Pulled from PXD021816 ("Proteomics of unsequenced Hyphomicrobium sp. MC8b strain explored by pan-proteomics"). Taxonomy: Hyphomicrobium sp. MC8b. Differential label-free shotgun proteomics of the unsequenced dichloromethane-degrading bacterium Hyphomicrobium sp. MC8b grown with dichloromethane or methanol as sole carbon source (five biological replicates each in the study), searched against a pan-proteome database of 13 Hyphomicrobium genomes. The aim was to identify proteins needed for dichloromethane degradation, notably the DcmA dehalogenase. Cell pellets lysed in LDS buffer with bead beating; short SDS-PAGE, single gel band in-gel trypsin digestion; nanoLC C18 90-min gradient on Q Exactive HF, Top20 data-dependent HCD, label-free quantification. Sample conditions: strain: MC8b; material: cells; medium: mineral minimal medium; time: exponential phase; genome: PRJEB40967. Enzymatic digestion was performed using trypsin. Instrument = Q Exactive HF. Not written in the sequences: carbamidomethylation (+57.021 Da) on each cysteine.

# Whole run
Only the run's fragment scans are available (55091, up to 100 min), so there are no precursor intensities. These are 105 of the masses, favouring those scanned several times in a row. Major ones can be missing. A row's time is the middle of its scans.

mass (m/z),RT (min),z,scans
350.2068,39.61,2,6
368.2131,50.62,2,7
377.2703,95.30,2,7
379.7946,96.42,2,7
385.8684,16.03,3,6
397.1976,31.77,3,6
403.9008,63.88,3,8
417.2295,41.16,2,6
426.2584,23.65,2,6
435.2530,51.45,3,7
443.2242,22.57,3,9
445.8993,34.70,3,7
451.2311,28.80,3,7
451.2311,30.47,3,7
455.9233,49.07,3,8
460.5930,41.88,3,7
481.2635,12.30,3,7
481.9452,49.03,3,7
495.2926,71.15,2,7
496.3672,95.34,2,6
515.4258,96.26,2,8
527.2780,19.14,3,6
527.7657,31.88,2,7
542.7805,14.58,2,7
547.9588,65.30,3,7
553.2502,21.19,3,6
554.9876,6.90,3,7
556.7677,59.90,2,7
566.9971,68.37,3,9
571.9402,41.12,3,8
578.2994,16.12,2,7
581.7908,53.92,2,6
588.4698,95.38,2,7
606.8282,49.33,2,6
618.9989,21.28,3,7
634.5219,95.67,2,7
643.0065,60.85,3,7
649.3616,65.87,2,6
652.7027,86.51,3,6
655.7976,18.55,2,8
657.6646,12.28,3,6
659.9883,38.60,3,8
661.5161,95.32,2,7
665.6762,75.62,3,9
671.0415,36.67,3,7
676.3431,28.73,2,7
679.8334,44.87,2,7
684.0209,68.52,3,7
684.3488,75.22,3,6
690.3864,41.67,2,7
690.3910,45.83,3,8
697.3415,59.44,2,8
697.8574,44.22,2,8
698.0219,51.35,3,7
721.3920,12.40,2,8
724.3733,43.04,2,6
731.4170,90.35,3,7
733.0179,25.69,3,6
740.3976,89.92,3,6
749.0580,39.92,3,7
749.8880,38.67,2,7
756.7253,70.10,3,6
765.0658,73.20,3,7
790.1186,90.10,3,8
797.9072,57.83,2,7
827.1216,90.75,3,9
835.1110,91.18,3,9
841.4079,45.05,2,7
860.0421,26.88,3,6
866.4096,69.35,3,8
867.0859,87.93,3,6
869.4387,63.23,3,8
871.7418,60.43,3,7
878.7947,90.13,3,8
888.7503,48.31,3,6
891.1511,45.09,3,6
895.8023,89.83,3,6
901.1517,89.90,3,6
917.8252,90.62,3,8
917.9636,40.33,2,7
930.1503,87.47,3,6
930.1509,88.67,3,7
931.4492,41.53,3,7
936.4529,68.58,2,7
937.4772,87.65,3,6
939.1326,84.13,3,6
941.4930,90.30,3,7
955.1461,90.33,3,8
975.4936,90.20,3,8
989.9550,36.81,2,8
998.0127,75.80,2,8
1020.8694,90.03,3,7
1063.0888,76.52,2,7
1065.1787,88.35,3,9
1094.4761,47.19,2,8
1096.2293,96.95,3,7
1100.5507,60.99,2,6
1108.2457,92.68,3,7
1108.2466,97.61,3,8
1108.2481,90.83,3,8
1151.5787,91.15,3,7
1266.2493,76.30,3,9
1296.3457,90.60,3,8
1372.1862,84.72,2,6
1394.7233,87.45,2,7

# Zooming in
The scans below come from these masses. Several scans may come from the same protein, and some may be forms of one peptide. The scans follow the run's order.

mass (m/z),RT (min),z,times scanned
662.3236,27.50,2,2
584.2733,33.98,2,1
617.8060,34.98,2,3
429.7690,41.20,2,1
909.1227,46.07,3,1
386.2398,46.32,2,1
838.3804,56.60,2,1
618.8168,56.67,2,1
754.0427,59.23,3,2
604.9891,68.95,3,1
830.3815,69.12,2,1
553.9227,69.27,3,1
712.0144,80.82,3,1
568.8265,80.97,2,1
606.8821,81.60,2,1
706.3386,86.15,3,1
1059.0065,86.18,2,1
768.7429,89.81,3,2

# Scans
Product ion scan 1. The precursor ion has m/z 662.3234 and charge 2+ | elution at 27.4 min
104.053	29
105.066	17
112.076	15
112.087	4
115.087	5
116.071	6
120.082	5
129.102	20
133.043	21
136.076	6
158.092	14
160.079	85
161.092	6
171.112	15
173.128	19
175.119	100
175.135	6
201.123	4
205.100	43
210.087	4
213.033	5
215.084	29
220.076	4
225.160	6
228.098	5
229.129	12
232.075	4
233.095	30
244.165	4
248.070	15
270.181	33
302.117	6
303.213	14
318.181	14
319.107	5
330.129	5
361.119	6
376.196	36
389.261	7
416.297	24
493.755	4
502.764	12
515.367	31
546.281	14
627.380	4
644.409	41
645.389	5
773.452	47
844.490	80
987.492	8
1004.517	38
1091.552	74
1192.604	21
Interpretation: MTSCAEEVLKR
Estimated probability: 99%
Other possibilities: none close
From: Serine--tRNA ligase (serS, A0A1I7NEF1, Hyphomicrobium facile)
Fragment assignments:
m/z 175.119: y1
m/z 303.213: y2
m/z 416.297: y3
m/z 515.367: y4
m/z 644.409: y5
m/z 773.452: y6
m/z 844.490: y7
m/z 1004.517: y8
m/z 502.764: y8++
m/z 1091.552: y9
m/z 546.281: y9++
m/z 1192.604: y10
m/z 233.095: b2
m/z 158.092: y1-NH3
m/z 627.380: y5-NH3
m/z 987.492: y8-NH3
m/z 493.755: y8-H2O++
m/z 215.084: b2-H2O
m/z 302.117: b3-H2O
m/z 205.100: a2
m/z 220.076: SC-CO internal
m/z 232.075: CA internal
m/z 248.070: SC internal
m/z 319.107: SCA internal
m/z 330.129: AEE internal
m/z 361.119: CAE internal
m/z 104.053: M immonium
m/z 112.087: R-NH3 immonium
m/z 133.043: C(cam) immonium

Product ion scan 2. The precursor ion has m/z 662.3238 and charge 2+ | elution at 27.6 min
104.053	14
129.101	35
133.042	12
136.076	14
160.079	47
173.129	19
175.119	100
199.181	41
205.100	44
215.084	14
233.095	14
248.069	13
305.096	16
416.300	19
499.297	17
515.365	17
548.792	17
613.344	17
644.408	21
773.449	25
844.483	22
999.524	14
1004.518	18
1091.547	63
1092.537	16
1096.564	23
The same precursor as scan 1 and at about the same time. The peaks in common include that scan's y1, y3, y4, y5, y6, y7, y8 and y9.
Interpretation: MTSCAEEVLKR
Estimated probability: 99%
Other possibilities: none close
From: Serine--tRNA ligase (serS, A0A1I7NEF1, Hyphomicrobium facile)
Fragment assignments:
m/z 175.119: y1
m/z 416.300: y3
m/z 515.365: y4
m/z 644.408: y5
m/z 773.449: y6
m/z 844.483: y7
m/z 1004.518: y8
m/z 1091.547: y9
m/z 233.095: b2
m/z 215.084: b2-H2O
m/z 205.100: a2
m/z 248.069: SC internal
m/z 104.053: M immonium
m/z 133.042: C(cam) immonium

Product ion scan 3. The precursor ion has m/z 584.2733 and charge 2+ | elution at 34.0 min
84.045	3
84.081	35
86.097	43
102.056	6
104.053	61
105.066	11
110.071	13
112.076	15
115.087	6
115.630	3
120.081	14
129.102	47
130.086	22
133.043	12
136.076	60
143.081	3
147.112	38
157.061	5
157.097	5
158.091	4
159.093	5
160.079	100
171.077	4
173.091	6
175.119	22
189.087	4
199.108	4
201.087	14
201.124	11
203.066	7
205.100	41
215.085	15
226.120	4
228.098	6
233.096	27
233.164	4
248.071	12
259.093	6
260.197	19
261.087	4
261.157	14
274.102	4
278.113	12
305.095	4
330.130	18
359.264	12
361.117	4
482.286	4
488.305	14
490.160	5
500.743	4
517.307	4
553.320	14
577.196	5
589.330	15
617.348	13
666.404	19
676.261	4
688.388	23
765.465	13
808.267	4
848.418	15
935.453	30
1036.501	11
Compared with scan 1, this peptide measures about 156.10 Da lighter. Recurring here: scan 1's b2. Moved by the same mass: scan 1's y2 to 147.112 (y1 here), y3 to 260.197 (y2 here), y4 to 359.264 (y3 here), y5 to 488.305 (y4 here), y6 to 617.348 (y5 here).
Interpretation: MTSCAEEVLK
Estimated probability: 99%
Other possibilities: none close
From: Serine--tRNA ligase (serS, A0A1I7NEF1, Hyphomicrobium facile)
Fragment assignments:
m/z 147.112: y1
m/z 260.197: y2
m/z 359.264: y3
m/z 488.305: y4
m/z 617.348: y5
m/z 688.388: y6
m/z 848.418: y7
m/z 935.453: y8
m/z 1036.501: y9
m/z 233.096: b2
m/z 129.102: y1-H2O
m/z 130.086: y1-NH3
m/z 215.085: b2-H2O
m/z 205.100: a2
m/z 330.130: AEE internal
m/z 361.117: CAE internal
m/z 490.160: CAEE internal
m/z 84.045: E-H2O immonium
m/z 84.081: K-NH3 immonium
m/z 86.097: L/I immonium
m/z 102.056: E immonium
m/z 104.053: M immonium
m/z 133.043: C(cam) immonium
Likely also present: SDAEVIAHIGR/2 at m/z 584.31, with y1 175.119, b2 203.066, b3 274.102, y4 482.286, y5 553.320, y6 666.404

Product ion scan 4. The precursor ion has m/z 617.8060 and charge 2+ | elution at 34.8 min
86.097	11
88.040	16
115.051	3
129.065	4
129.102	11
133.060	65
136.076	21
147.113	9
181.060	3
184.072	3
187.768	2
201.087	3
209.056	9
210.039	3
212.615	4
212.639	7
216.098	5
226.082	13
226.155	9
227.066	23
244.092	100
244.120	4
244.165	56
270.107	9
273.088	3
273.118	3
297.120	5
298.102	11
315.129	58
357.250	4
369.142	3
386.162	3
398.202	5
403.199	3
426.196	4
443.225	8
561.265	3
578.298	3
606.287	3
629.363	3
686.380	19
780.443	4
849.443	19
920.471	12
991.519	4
Interpretation: DQAAYGTGNLPK
Estimated probability: 98%
Other possibilities: none close
From: Serine--tRNA ligase (serS, A0A1I7NEF1, Hyphomicrobium facile)
Fragment assignments:
m/z 147.113: y1
m/z 244.165: y2
m/z 357.250: y3
m/z 629.363: y6
m/z 686.380: y7
m/z 849.443: y8
m/z 920.471: y9
m/z 991.519: y10
m/z 244.092: b2
m/z 315.129: b3
m/z 386.162: b4
m/z 129.102: y1-H2O
m/z 226.155: y2-H2O
m/z 226.082: b2-H2O
m/z 227.066: b2-NH3
m/z 297.120: b3-H2O
m/z 298.102: b3-NH3
m/z 369.142: b4-NH3
m/z 88.040: a1
m/z 216.098: a2
m/z 273.118: TGN internal
m/z 86.097: L/I immonium
m/z 136.076: Y immonium

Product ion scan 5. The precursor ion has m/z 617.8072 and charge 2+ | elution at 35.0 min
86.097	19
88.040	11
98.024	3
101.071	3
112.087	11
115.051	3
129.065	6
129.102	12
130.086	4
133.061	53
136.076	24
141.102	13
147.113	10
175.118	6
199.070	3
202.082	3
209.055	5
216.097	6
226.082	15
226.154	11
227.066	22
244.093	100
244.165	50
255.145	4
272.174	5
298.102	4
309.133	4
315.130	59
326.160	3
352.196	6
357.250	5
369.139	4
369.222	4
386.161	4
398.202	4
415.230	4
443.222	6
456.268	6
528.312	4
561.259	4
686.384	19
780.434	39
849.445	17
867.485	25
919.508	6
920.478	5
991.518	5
The same precursor as scan 4 and at about the same time. The peaks in common include scan 4's b3, y1, y2, y3, y7, y8, y9 and y10.
Interpretation: DQAAYGTGNLPK
Estimated probability: 99%
Other possibilities: none close
From: Serine--tRNA ligase (serS, A0A1I7NEF1, Hyphomicrobium facile)
Fragment assignments:
m/z 147.113: y1
m/z 244.165: y2
m/z 357.250: y3
m/z 528.312: y5
m/z 686.384: y7
m/z 849.445: y8
m/z 920.478: y9
m/z 991.518: y10
m/z 244.093: b2
m/z 315.130: b3
m/z 129.102: y1-H2O
m/z 130.086: y1-NH3
m/z 226.154: y2-H2O
m/z 226.082: b2-H2O
m/z 227.066: b2-NH3
m/z 298.102: b3-NH3
m/z 369.139: b4-NH3
m/z 88.040: a1
m/z 216.097: a2
m/z 86.097: L/I immonium
m/z 101.071: Q immonium
m/z 136.076: Y immonium

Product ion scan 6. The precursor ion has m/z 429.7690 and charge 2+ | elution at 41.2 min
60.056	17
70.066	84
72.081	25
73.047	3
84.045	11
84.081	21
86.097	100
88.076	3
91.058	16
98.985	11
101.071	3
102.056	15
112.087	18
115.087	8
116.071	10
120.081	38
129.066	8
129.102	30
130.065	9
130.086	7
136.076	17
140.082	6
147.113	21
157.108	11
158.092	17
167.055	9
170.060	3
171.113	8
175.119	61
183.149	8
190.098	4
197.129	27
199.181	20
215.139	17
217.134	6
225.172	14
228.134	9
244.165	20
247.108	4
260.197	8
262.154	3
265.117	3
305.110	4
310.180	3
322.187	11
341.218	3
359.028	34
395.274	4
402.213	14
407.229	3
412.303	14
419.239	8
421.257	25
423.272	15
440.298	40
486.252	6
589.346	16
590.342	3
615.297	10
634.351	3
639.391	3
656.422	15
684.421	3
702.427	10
Interpretation: RLGLPFR
Estimated probability: 85%
Other possibilities: other - 15%
From: Serine--tRNA ligase (serS, A0A1I7NEF1, Hyphomicrobium facile)
Fragment assignments:
m/z 175.119: y1
m/z 322.187: y2
m/z 419.239: y3
m/z 589.346: y5
m/z 702.427: y6
m/z 440.298: b4
m/z 684.421: b6
m/z 157.108: y1-H2O
m/z 158.092: y1-NH3
m/z 402.213: y3-NH3
m/z 423.272: b4-NH3
m/z 412.303: a4
m/z 656.422: a6
m/z 421.257: parent-NH3++
m/z 171.113: LG internal
m/z 70.066: P immonium
m/z 86.097: L/I immonium
m/z 112.087: R-NH3 immonium
m/z 120.081: F immonium

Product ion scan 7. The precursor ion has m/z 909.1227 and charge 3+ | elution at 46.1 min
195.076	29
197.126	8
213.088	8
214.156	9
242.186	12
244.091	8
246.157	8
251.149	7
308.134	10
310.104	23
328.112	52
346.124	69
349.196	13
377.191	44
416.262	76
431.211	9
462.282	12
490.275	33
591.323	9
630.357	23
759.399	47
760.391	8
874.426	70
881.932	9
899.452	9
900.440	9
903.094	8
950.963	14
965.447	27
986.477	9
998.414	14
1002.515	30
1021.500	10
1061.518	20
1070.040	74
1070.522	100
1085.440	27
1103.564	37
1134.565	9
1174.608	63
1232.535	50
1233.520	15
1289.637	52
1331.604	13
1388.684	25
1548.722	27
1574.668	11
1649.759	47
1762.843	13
Interpretation: ETDLKPAAHLTCVDASKEEVDAVAR
Estimated probability: 99%
Other possibilities: none close
Fragment assignments:
m/z 246.157: y2
m/z 416.262: y4
m/z 630.357: y6
m/z 759.399: y7
m/z 1103.564: y10
m/z 1174.608: y11
m/z 1289.637: y12
m/z 1388.684: y13
m/z 1548.722: y14
m/z 1649.759: y15
m/z 1762.843: y16
m/z 881.932: y16++
m/z 1021.500: y19++
m/z 1070.040: y20++
m/z 346.124: b3
m/z 1061.518: y20-NH3++
m/z 213.088: b2-H2O
m/z 328.112: b3-H2O
m/z 242.186: LK internal
m/z 251.149: HL internal
m/z 377.191: PAAH internal
m/z 490.275: PAAHL internal
m/z 591.323: PAAHLT internal

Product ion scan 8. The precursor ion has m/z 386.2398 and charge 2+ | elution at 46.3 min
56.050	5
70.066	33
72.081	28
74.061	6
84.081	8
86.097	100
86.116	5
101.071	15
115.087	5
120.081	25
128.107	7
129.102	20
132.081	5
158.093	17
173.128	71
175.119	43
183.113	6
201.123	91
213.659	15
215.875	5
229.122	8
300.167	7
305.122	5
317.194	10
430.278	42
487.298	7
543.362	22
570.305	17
Interpretation: DLIIAAR
Estimated probability: 65%
Other possibilities: DILLAAR - 5%; other - 30%
The sequence fits with Ile and with Leu.
From: CBS domain-containing protein (SAMN04488557_3080, A0A1I7NRG0, Hyphomicrobium facile), if the peptide is right
Fragment assignments (top candidate):
m/z 175.119: y1
m/z 317.194: y3
m/z 430.278: y4
m/z 543.362: y5
m/z 229.122: b2
m/z 158.093: y1-NH3
m/z 300.167: y3-NH3
m/z 201.123: a2
m/z 86.097: L/I immonium

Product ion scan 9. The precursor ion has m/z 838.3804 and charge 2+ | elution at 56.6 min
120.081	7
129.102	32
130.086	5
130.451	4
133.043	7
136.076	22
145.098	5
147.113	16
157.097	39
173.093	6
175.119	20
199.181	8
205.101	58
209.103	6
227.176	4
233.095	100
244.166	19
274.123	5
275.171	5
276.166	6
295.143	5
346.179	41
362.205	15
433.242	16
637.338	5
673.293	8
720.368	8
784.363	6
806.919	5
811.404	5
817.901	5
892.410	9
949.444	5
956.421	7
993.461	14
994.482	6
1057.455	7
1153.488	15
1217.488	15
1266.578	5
Interpretation: TMLLCTGDM(+15.99)GFASQK
Estimated probability: 99%
Other possibilities: none close
From: Serine--tRNA ligase (serS, A0A1I7NEF1, Hyphomicrobium facile)
Fragment assignments:
m/z 147.113: y1
m/z 275.171: y2
m/z 362.205: y3
m/z 433.242: y4
m/z 637.338: y6
m/z 784.363: y7
m/z 956.421: y9
m/z 1057.455: y10
m/z 1217.488: y11
m/z 233.095: b2
m/z 346.179: b3
m/z 129.102: y1-H2O
m/z 130.086: y1-NH3
m/z 720.368: y7-CH4SO
m/z 892.410: y9-CH4SO
m/z 993.461: y10-CH4SO
m/z 1153.488: y11-CH4SO
m/z 1266.578: y12-CH4SO
m/z 205.101: a2
m/z 199.181: LL-CO internal
m/z 227.176: LL internal
m/z 274.123: LC internal
m/z 120.081: F immonium
m/z 133.043: C(cam) immonium

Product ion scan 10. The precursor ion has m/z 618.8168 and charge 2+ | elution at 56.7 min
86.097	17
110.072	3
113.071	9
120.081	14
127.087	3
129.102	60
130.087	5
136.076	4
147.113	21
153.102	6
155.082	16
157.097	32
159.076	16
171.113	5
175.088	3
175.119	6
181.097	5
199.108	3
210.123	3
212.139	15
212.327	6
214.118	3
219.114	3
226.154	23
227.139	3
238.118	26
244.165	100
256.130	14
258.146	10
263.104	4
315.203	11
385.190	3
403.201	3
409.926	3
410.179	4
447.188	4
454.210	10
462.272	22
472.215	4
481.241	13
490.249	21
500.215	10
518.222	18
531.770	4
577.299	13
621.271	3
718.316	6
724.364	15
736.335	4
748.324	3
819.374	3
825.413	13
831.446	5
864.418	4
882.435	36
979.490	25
Interpretation: VGTPASFDFAPK
Estimated probability: 99%
Other possibilities: none close
From: a variant or close relative of Serine--tRNA ligase (serS, A0A1I7NEF1, Hyphomicrobium facile)
Fragment assignments:
m/z 147.113: y1
m/z 244.165: y2
m/z 315.203: y3
m/z 462.272: y4
m/z 577.299: y5
m/z 724.364: y6
m/z 882.435: y8
m/z 979.490: y9
m/z 490.249: y9++
m/z 157.097: b2
m/z 258.146: b3
m/z 130.087: y1-NH3
m/z 226.154: y2-H2O
m/z 227.139: y2-NH3
m/z 864.418: y8-H2O
m/z 481.241: y9-H2O++
m/z 531.770: y10-H2O++
m/z 129.102: a2
m/z 159.076: GT internal
m/z 171.113: TP-CO internal
m/z 181.097: TP-H2O internal
m/z 199.108: TP internal
m/z 219.114: FA internal
m/z 238.118: GTP-H2O internal
m/z 256.130: GTP internal
m/z 263.104: FD internal
m/z 403.201: PASF internal
m/z 518.222: PASFD internal
m/z 120.081: F immonium

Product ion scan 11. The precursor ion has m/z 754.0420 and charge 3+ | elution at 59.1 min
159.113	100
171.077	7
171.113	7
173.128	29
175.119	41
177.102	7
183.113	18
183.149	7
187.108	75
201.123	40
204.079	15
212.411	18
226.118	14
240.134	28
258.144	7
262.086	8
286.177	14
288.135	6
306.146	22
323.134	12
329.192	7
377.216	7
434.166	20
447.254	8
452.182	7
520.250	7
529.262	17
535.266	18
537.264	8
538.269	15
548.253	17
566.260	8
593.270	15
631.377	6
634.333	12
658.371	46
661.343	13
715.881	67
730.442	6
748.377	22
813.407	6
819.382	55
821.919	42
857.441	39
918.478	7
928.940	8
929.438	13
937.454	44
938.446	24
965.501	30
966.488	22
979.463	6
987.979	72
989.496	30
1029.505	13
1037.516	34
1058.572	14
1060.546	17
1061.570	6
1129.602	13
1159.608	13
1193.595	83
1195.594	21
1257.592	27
Interpretation: SVVTCAPEDRVAAVASIM(+15.99)TQ(-17.03)R
Estimated probability: 25%
Other possibilities: VTGFLGADNKPMPIPEAEAM(+15.99)R - 10%; SVVTCAP(+15.99)EDRVAAVASIMTQ(-17.03)R - 5%; other - 60%
From: CBS domain-containing protein (SAMN04488557_3080, A0A1I7NRG0, Hyphomicrobium facile), if the peptide is right
Fragment assignments (top candidate):
m/z 175.119: y1
m/z 821.919: y15++
m/z 857.441: y16++
m/z 1037.516: y19++
m/z 187.108: b2
m/z 286.177: b3
m/z 937.454: b18++
m/z 987.979: b19++
m/z 1029.505: y10-NH3
m/z 813.407: y15-NH3++
m/z 928.940: b18-NH3++
m/z 979.463: b19-NH3++
m/z 159.113: a2
m/z 748.377: parent-NH3+++
m/z 240.134: VAS-H2O internal
m/z 258.144: VAS internal
m/z 929.438: b18-NH3++ isotope

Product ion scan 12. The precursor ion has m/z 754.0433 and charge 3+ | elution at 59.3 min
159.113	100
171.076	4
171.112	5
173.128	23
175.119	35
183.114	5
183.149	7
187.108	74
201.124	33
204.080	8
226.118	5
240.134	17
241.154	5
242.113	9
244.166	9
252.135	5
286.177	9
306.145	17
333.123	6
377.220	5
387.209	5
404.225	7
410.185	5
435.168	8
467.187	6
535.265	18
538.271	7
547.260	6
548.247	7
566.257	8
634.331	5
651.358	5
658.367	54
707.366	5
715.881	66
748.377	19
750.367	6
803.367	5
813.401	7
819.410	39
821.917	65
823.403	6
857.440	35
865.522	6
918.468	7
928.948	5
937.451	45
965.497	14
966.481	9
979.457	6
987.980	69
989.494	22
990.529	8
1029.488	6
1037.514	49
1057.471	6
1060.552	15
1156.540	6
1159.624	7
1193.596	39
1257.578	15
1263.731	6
Interpretation: no peptide assigned

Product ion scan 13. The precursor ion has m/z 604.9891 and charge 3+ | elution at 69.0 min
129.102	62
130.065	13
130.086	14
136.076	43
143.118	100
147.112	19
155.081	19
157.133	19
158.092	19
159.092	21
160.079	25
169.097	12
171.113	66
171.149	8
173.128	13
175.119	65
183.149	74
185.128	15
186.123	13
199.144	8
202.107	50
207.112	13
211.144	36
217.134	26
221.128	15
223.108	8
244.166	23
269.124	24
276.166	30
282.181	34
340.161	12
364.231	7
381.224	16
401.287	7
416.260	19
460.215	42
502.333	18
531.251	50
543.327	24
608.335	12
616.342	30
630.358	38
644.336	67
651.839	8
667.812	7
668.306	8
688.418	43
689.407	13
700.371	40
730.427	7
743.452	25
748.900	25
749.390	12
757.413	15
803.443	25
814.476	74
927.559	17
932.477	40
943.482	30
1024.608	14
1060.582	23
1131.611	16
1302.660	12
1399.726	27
Interpretation: no confident match

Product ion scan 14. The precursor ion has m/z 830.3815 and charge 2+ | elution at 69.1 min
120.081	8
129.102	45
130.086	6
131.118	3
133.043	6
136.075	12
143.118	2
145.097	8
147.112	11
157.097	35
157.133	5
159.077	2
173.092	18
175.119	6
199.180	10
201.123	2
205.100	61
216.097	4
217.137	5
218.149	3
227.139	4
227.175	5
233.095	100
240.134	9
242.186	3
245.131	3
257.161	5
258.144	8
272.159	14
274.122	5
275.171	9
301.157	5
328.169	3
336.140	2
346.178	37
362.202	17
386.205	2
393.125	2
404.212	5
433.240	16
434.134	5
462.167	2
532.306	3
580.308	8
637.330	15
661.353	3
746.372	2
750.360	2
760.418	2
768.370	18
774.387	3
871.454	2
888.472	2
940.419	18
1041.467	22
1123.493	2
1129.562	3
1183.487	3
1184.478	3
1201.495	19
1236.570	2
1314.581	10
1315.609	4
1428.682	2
Against scan 9, this peptide measures about 16.00 Da lighter. Shared peaks include scan 9's b2, b3, y1, y2, y3, y4 and y6. Shifted by that mass: scan 9's y7 to 768.370, y9 to 940.419, y10 to 1041.467, y11 to 1201.495.
Interpretation: TMLLCTGDMGFASQK
Estimated probability: 99%
Other possibilities: none close
From: Serine--tRNA ligase (serS, A0A1I7NEF1, Hyphomicrobium facile)
Fragment assignments:
m/z 147.112: y1
m/z 275.171: y2
m/z 362.202: y3
m/z 433.240: y4
m/z 580.308: y5
m/z 637.330: y6
m/z 768.370: y7
m/z 940.419: y9
m/z 1041.467: y10
m/z 1201.495: y11
m/z 1314.581: y12
m/z 233.095: b2
m/z 346.178: b3
m/z 129.102: y1-H2O
m/z 130.086: y1-NH3
m/z 257.161: y2-H2O
m/z 258.144: y2-NH3
m/z 750.360: y7-H2O
m/z 1183.487: y11-H2O
m/z 1184.478: y11-NH3
m/z 328.169: b3-H2O
m/z 205.100: a2
m/z 159.077: TG internal
m/z 199.180: LL-CO internal
m/z 216.097: SQ internal
m/z 217.137: ML-CO internal
m/z 227.175: LL internal
m/z 245.131: ML internal
m/z 274.122: LC internal
m/z 336.140: MGF internal
m/z 434.134: CTGD internal
m/z 120.081: F immonium
m/z 133.043: C(cam) immonium

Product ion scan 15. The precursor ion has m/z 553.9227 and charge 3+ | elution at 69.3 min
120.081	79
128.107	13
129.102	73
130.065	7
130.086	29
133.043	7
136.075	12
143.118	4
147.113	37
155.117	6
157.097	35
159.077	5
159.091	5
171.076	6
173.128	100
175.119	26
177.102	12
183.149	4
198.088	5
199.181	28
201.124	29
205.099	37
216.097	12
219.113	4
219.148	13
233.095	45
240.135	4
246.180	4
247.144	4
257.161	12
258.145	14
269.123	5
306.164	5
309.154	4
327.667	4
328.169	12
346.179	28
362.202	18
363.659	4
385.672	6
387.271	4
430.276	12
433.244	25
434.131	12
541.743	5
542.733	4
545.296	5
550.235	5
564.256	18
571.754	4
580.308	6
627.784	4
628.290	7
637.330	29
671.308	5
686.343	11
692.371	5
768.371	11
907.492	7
Same neutral mass as scan 14, at another charge and at about the same time. The peaks in common include scan 14's b2, b3, y1, y3, y4, y5, y6 and y7.
Interpretation: TMLLCTGDMGFASQK
Estimated probability: 99%
Other possibilities: none close
From: Serine--tRNA ligase (serS, A0A1I7NEF1, Hyphomicrobium facile)
Fragment assignments:
m/z 147.113: y1
m/z 362.202: y3
m/z 433.244: y4
m/z 580.308: y5
m/z 637.330: y6
m/z 768.371: y7
m/z 233.095: b2
m/z 346.179: b3
m/z 129.102: y1-H2O
m/z 130.086: y1-NH3
m/z 257.161: y2-H2O
m/z 258.145: y2-NH3
m/z 328.169: b3-H2O
m/z 205.099: a2
m/z 434.131: CTGD internal
m/z 120.081: F immonium
m/z 133.043: C(cam) immonium

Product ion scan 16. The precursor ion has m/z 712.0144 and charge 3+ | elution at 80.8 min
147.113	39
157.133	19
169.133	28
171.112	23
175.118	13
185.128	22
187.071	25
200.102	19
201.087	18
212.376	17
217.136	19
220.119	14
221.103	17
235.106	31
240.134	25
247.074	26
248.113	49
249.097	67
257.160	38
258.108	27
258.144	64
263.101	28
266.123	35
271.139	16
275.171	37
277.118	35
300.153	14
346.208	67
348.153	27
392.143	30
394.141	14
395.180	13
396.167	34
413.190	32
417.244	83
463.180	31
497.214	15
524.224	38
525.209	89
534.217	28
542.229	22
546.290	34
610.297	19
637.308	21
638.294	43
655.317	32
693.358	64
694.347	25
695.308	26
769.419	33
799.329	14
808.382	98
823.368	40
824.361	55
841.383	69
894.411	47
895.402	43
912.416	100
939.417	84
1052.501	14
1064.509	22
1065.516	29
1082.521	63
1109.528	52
Interpretation: QHFEIGEALGLMDFEAAQK
Estimated probability: 99%
Other possibilities: none close
From: Serine--tRNA ligase (serS, A0A1I7NEF1, Hyphomicrobium facile)
Fragment assignments:
m/z 147.113: y1
m/z 275.171: y2
m/z 346.208: y3
m/z 417.244: y4
m/z 546.290: y5
m/z 693.358: y6
m/z 808.382: y7
m/z 939.417: y8
m/z 1052.501: y9
m/z 1109.528: y10
m/z 266.123: b2
m/z 413.190: b3
m/z 542.229: b4
m/z 655.317: b5
m/z 841.383: b7
m/z 912.416: b8
m/z 1082.521: b10
m/z 257.160: y2-H2O
m/z 258.144: y2-NH3
m/z 248.113: b2-H2O
m/z 249.097: b2-NH3
m/z 395.180: b3-H2O
m/z 396.167: b3-NH3
m/z 524.224: b4-H2O
m/z 525.209: b4-NH3
m/z 637.308: b5-H2O
m/z 638.294: b5-NH3
m/z 695.308: b6-NH3
m/z 823.368: b7-H2O
m/z 824.361: b7-NH3
m/z 894.411: b8-H2O
m/z 895.402: b8-NH3
m/z 1064.509: b10-H2O
m/z 157.133: AL-CO internal
m/z 171.112: IG internal
m/z 185.128: AL internal
m/z 187.071: GE internal
m/z 200.102: AQ internal
m/z 201.087: EA internal
m/z 235.106: DF-CO internal
m/z 247.074: MD internal
m/z 258.108: GEA internal
m/z 263.101: DF internal
m/z 271.139: AAQ internal
m/z 277.118: FE internal
m/z 300.153: EIG internal
m/z 348.153: FEA internal
m/z 392.143: DFE internal
m/z 394.141: MDF internal
m/z 463.180: DFEA internal
m/z 1065.516: b10-H2O isotope

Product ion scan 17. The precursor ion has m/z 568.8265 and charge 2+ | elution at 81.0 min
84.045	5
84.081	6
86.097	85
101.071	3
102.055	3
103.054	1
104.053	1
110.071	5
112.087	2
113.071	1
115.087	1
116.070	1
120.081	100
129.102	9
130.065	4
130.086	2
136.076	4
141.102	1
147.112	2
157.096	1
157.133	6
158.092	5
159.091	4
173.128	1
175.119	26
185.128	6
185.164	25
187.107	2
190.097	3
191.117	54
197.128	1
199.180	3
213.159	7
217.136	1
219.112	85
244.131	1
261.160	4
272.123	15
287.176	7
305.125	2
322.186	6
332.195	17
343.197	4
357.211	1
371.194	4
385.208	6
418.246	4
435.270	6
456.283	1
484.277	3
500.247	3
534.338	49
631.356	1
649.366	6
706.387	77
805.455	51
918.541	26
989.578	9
Interpretation: FALVGDVIFR
Estimated probability: 50%
Other possibilities: FALVGDVLFR - 50%
The sequence fits with Ile and with Leu.
From: Glyoxylase, beta-lactamase superfamily II (SAMN04488557_0805, A0A1I7MYZ3, Hyphomicrobium facile)
Fragment assignments (top candidate):
m/z 175.119: y1
m/z 322.186: y2
m/z 435.270: y3
m/z 534.338: y4
m/z 649.366: y5
m/z 706.387: y6
m/z 805.455: y7
m/z 918.541: y8
m/z 989.578: y9
m/z 219.112: b2
m/z 332.195: b3
m/z 158.092: y1-NH3
m/z 418.246: y3-NH3
m/z 631.356: y5-H2O
m/z 191.117: a2
m/z 129.102: VG-CO internal
m/z 157.096: VG internal
m/z 157.133: AL-CO internal
m/z 185.128: AL internal
m/z 185.164: LV-CO internal
m/z 213.159: LV internal
m/z 261.160: IF internal
m/z 272.123: VGD internal
m/z 371.194: VGDV internal
m/z 385.208: LVGD internal
m/z 86.097: L/I immonium
m/z 112.087: R-NH3 immonium
m/z 120.081: F immonium

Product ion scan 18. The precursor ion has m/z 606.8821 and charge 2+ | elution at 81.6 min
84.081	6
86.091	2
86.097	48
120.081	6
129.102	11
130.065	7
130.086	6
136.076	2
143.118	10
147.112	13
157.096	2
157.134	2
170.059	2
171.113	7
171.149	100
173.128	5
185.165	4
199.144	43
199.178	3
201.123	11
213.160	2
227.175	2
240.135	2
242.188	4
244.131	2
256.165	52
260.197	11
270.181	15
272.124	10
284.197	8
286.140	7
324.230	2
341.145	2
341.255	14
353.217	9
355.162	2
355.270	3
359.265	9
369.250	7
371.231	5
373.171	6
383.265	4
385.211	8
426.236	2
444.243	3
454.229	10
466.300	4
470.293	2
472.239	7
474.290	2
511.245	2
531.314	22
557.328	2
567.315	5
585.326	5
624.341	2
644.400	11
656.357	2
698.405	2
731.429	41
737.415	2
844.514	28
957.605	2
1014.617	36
Interpretation: VVGLISIGDVLK
Estimated probability: 99%
Other possibilities: none close
From: CBS domain-containing protein (SAMN04488557_3080, A0A1I7NRG0, Hyphomicrobium facile)
Fragment assignments:
m/z 147.112: y1
m/z 260.197: y2
m/z 359.265: y3
m/z 474.290: y4
m/z 531.314: y5
m/z 644.400: y6
m/z 731.429: y7
m/z 844.514: y8
m/z 957.605: y9
m/z 1014.617: y10
m/z 199.144: b2
m/z 256.165: b3
m/z 369.250: b4
m/z 129.102: y1-H2O
m/z 130.086: y1-NH3
m/z 242.188: y2-H2O
m/z 341.255: y3-H2O
m/z 470.293: y9-H2O++
m/z 171.149: a2
m/z 143.118: GL-CO internal
m/z 157.096: VG internal
m/z 171.113: GL internal
m/z 173.128: IS-CO internal
m/z 185.165: VL-CO internal
m/z 201.123: IS internal
m/z 213.160: VL internal
m/z 227.175: LI internal
m/z 270.181: VGL internal
m/z 272.124: GDV internal
m/z 284.197: GLI internal
m/z 286.140: IGD internal
m/z 371.231: GLIS internal
m/z 373.171: SIGD internal
m/z 383.265: VGLI internal
m/z 385.211: IGDV internal
m/z 84.081: K-NH3 immonium
m/z 86.097: L/I immonium

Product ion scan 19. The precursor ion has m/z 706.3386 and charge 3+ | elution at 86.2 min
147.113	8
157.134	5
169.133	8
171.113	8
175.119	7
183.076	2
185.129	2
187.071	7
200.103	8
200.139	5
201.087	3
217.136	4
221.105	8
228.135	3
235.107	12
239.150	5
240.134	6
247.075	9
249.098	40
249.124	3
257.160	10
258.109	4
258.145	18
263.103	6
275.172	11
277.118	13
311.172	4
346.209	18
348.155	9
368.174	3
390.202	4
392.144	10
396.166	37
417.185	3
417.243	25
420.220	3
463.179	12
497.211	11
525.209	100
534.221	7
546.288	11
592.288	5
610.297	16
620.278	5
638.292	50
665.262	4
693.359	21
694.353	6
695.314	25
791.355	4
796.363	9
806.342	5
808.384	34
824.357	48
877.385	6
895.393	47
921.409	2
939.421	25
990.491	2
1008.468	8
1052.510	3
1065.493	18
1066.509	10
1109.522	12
Against scan 16, the neutral mass is about 17.03 Da lighter. The peaks in common include scan 16's y3, y4, y5, y6, y7, y8, y9 and y10. Moved by the same mass: that scan's b2 to 249.098, b3 to 396.166, b4 to 525.209, b5 to 638.292, b7 to 824.357.
Interpretation: (-17.03)-QHFEIGEALGLMDFEAAQK
Estimated probability: 99%
Other possibilities: none close
From: Serine--tRNA ligase (serS, A0A1I7NEF1, Hyphomicrobium facile)
Fragment assignments:
m/z 147.113: y1
m/z 275.172: y2
m/z 346.209: y3
m/z 417.243: y4
m/z 546.288: y5
m/z 693.359: y6
m/z 808.384: y7
m/z 939.421: y8
m/z 1052.510: y9
m/z 1109.522: y10
m/z 249.098: b2
m/z 396.166: b3
m/z 525.209: b4
m/z 638.292: b5
m/z 695.314: b6
m/z 824.357: b7
m/z 895.393: b8
m/z 1008.468: b9
m/z 1065.493: b10
m/z 257.160: y2-H2O
m/z 258.145: y2-NH3
m/z 791.355: y7-NH3
m/z 921.409: y8-H2O
m/z 620.278: b5-H2O
m/z 806.342: b7-H2O
m/z 877.385: b8-H2O
m/z 221.105: a2
m/z 368.174: a3
m/z 497.211: a4
m/z 610.297: a5
m/z 796.363: a7
m/z 157.134: AL-CO internal
m/z 171.113: IG internal
m/z 183.076: EA-H2O internal
m/z 185.129: AL internal
m/z 187.071: GE internal
m/z 200.103: AQ internal
m/z 201.087: EA internal
m/z 235.107: DF-CO internal
m/z 247.075: MD internal
m/z 249.124: FE-CO internal
m/z 258.109: GEA internal
m/z 263.103: DF internal
m/z 277.118: FE internal
m/z 348.155: FEA internal
m/z 390.202: FEI internal
m/z 392.144: DFE internal
m/z 463.179: DFEA internal

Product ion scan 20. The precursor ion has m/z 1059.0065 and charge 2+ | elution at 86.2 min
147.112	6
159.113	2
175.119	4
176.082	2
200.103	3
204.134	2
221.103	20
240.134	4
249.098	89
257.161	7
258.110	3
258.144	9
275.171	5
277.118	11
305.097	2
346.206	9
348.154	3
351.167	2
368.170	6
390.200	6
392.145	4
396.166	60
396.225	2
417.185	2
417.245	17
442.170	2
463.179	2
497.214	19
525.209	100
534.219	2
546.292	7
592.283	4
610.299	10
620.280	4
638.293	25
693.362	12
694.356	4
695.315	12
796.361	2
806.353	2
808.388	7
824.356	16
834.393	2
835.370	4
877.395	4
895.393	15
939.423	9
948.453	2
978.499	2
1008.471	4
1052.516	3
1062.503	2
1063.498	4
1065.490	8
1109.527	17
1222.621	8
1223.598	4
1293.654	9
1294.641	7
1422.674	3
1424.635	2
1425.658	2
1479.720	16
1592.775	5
Same neutral mass as scan 19, in a different charge state and at about the same time. Shared peaks include that scan's y3, y4, y5, y6, y7, y8, y9 and y10.
Interpretation: (-17.03)-QHFEIGEALGLMDFEAAQK
Estimated probability: 99%
Other possibilities: none close
From: Serine--tRNA ligase (serS, A0A1I7NEF1, Hyphomicrobium facile)
Fragment assignments:
m/z 147.112: y1
m/z 275.171: y2
m/z 346.206: y3
m/z 417.245: y4
m/z 546.292: y5
m/z 693.362: y6
m/z 808.388: y7
m/z 939.423: y8
m/z 1052.516: y9
m/z 1109.527: y10
m/z 1222.621: y11
m/z 1293.654: y12
m/z 1422.674: y13
m/z 1479.720: y14
m/z 1592.775: y15
m/z 249.098: b2
m/z 396.166: b3
m/z 525.209: b4
m/z 638.293: b5
m/z 695.315: b6
m/z 824.356: b7
m/z 895.393: b8
m/z 1008.471: b9
m/z 1065.490: b10
m/z 1424.635: b13
m/z 257.161: y2-H2O
m/z 258.144: y2-NH3
m/z 620.280: b5-H2O
m/z 806.353: b7-H2O
m/z 877.395: b8-H2O
m/z 221.103: a2
m/z 368.170: a3
m/z 497.214: a4
m/z 610.299: a5
m/z 796.361: a7
m/z 200.103: AQ internal
m/z 258.110: GEA internal
m/z 277.118: FE internal
m/z 348.154: FEA internal
m/z 390.200: FEI internal
m/z 392.145: DFE internal
m/z 463.179: DFEA internal

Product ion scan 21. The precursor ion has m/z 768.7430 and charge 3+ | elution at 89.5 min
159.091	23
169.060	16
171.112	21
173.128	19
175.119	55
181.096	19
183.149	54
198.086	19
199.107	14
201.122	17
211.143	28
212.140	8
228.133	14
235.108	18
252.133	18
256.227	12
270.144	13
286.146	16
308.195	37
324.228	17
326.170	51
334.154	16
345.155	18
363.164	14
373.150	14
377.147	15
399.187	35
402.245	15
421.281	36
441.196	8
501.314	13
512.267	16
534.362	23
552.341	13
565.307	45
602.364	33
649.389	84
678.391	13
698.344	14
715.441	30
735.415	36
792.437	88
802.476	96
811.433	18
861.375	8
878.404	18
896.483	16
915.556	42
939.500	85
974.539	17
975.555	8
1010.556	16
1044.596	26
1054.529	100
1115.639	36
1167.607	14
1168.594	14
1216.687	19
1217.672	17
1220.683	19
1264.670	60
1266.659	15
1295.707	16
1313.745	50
Interpretation: TTNDFWLLPTAEISLTNLVR
Estimated probability: 99%
Other possibilities: none close
From: a variant or close relative of Serine--tRNA ligase (serS, A0A1I7NEF1, Hyphomicrobium facile)
Fragment assignments:
m/z 175.119: y1
m/z 501.314: y4
m/z 602.364: y5
m/z 715.441: y6
m/z 802.476: y7
m/z 915.556: y8
m/z 1044.596: y9
m/z 1115.639: y10
m/z 1216.687: y11
m/z 1313.745: y12
m/z 878.404: b7
m/z 861.375: b7-NH3
m/z 252.133: PTA-H2O internal
m/z 270.144: PTA internal
m/z 324.228: LLP internal
m/z 377.147: NDF internal
m/z 399.187: PTAE internal
m/z 512.267: PTAEI internal
m/z 159.091: W immonium

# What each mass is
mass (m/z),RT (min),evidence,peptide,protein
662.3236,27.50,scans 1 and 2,MTSCAEEVLKR,serS
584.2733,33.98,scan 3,MTSCAEEVLK,serS
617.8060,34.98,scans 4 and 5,DQAAYGTGNLPK,serS
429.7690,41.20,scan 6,RLGLPFR,serS
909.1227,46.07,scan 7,ETDLKPAAHLTCVDASKEEVDAVAR,-
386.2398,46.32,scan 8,DLIIAAR (uncertain),"CBS domain-containing protein (A0A1I7NRG0), if the peptide is right"
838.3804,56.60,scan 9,TMLLCTGDM(+15.99)GFASQK,serS
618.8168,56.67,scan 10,VGTPASFDFAPK,a variant or close relative of serS
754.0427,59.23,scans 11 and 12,SVVTCAPEDRVAAVASIM(+15.99)TQ(-17.03)R (only a guess),"CBS domain-containing protein (A0A1I7NRG0), if the peptide is right"
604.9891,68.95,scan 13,unknown,-
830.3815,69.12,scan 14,TMLLCTGDMGFASQK,serS
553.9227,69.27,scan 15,TMLLCTGDMGFASQK,serS
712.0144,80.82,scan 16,QHFEIGEALGLMDFEAAQK,serS
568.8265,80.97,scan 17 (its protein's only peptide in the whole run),FALVGDVIFR (I or L uncertain),"Glyoxylase, beta-lactamase superfamily II (A0A1I7MYZ3) (rests on one peptide)"
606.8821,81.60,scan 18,VVGLISIGDVLK,CBS domain-containing protein (A0A1I7NRG0)
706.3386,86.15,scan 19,(-17.03)-QHFEIGEALGLMDFEAAQK,serS
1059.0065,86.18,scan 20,(-17.03)-QHFEIGEALGLMDFEAAQK,serS
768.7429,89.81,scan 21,TTNDFWLLPTAEISLTNLVR,a variant or close relative of serS

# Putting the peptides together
- Scans 1, 2, 3, 4, 5, 6, 9, 10, 14, 15, 16, 19, 20 and 21: 8 peptides of Serine--tRNA ligase (serS, A0A1I7NEF1, Hyphomicrobium facile) or of its close relatives.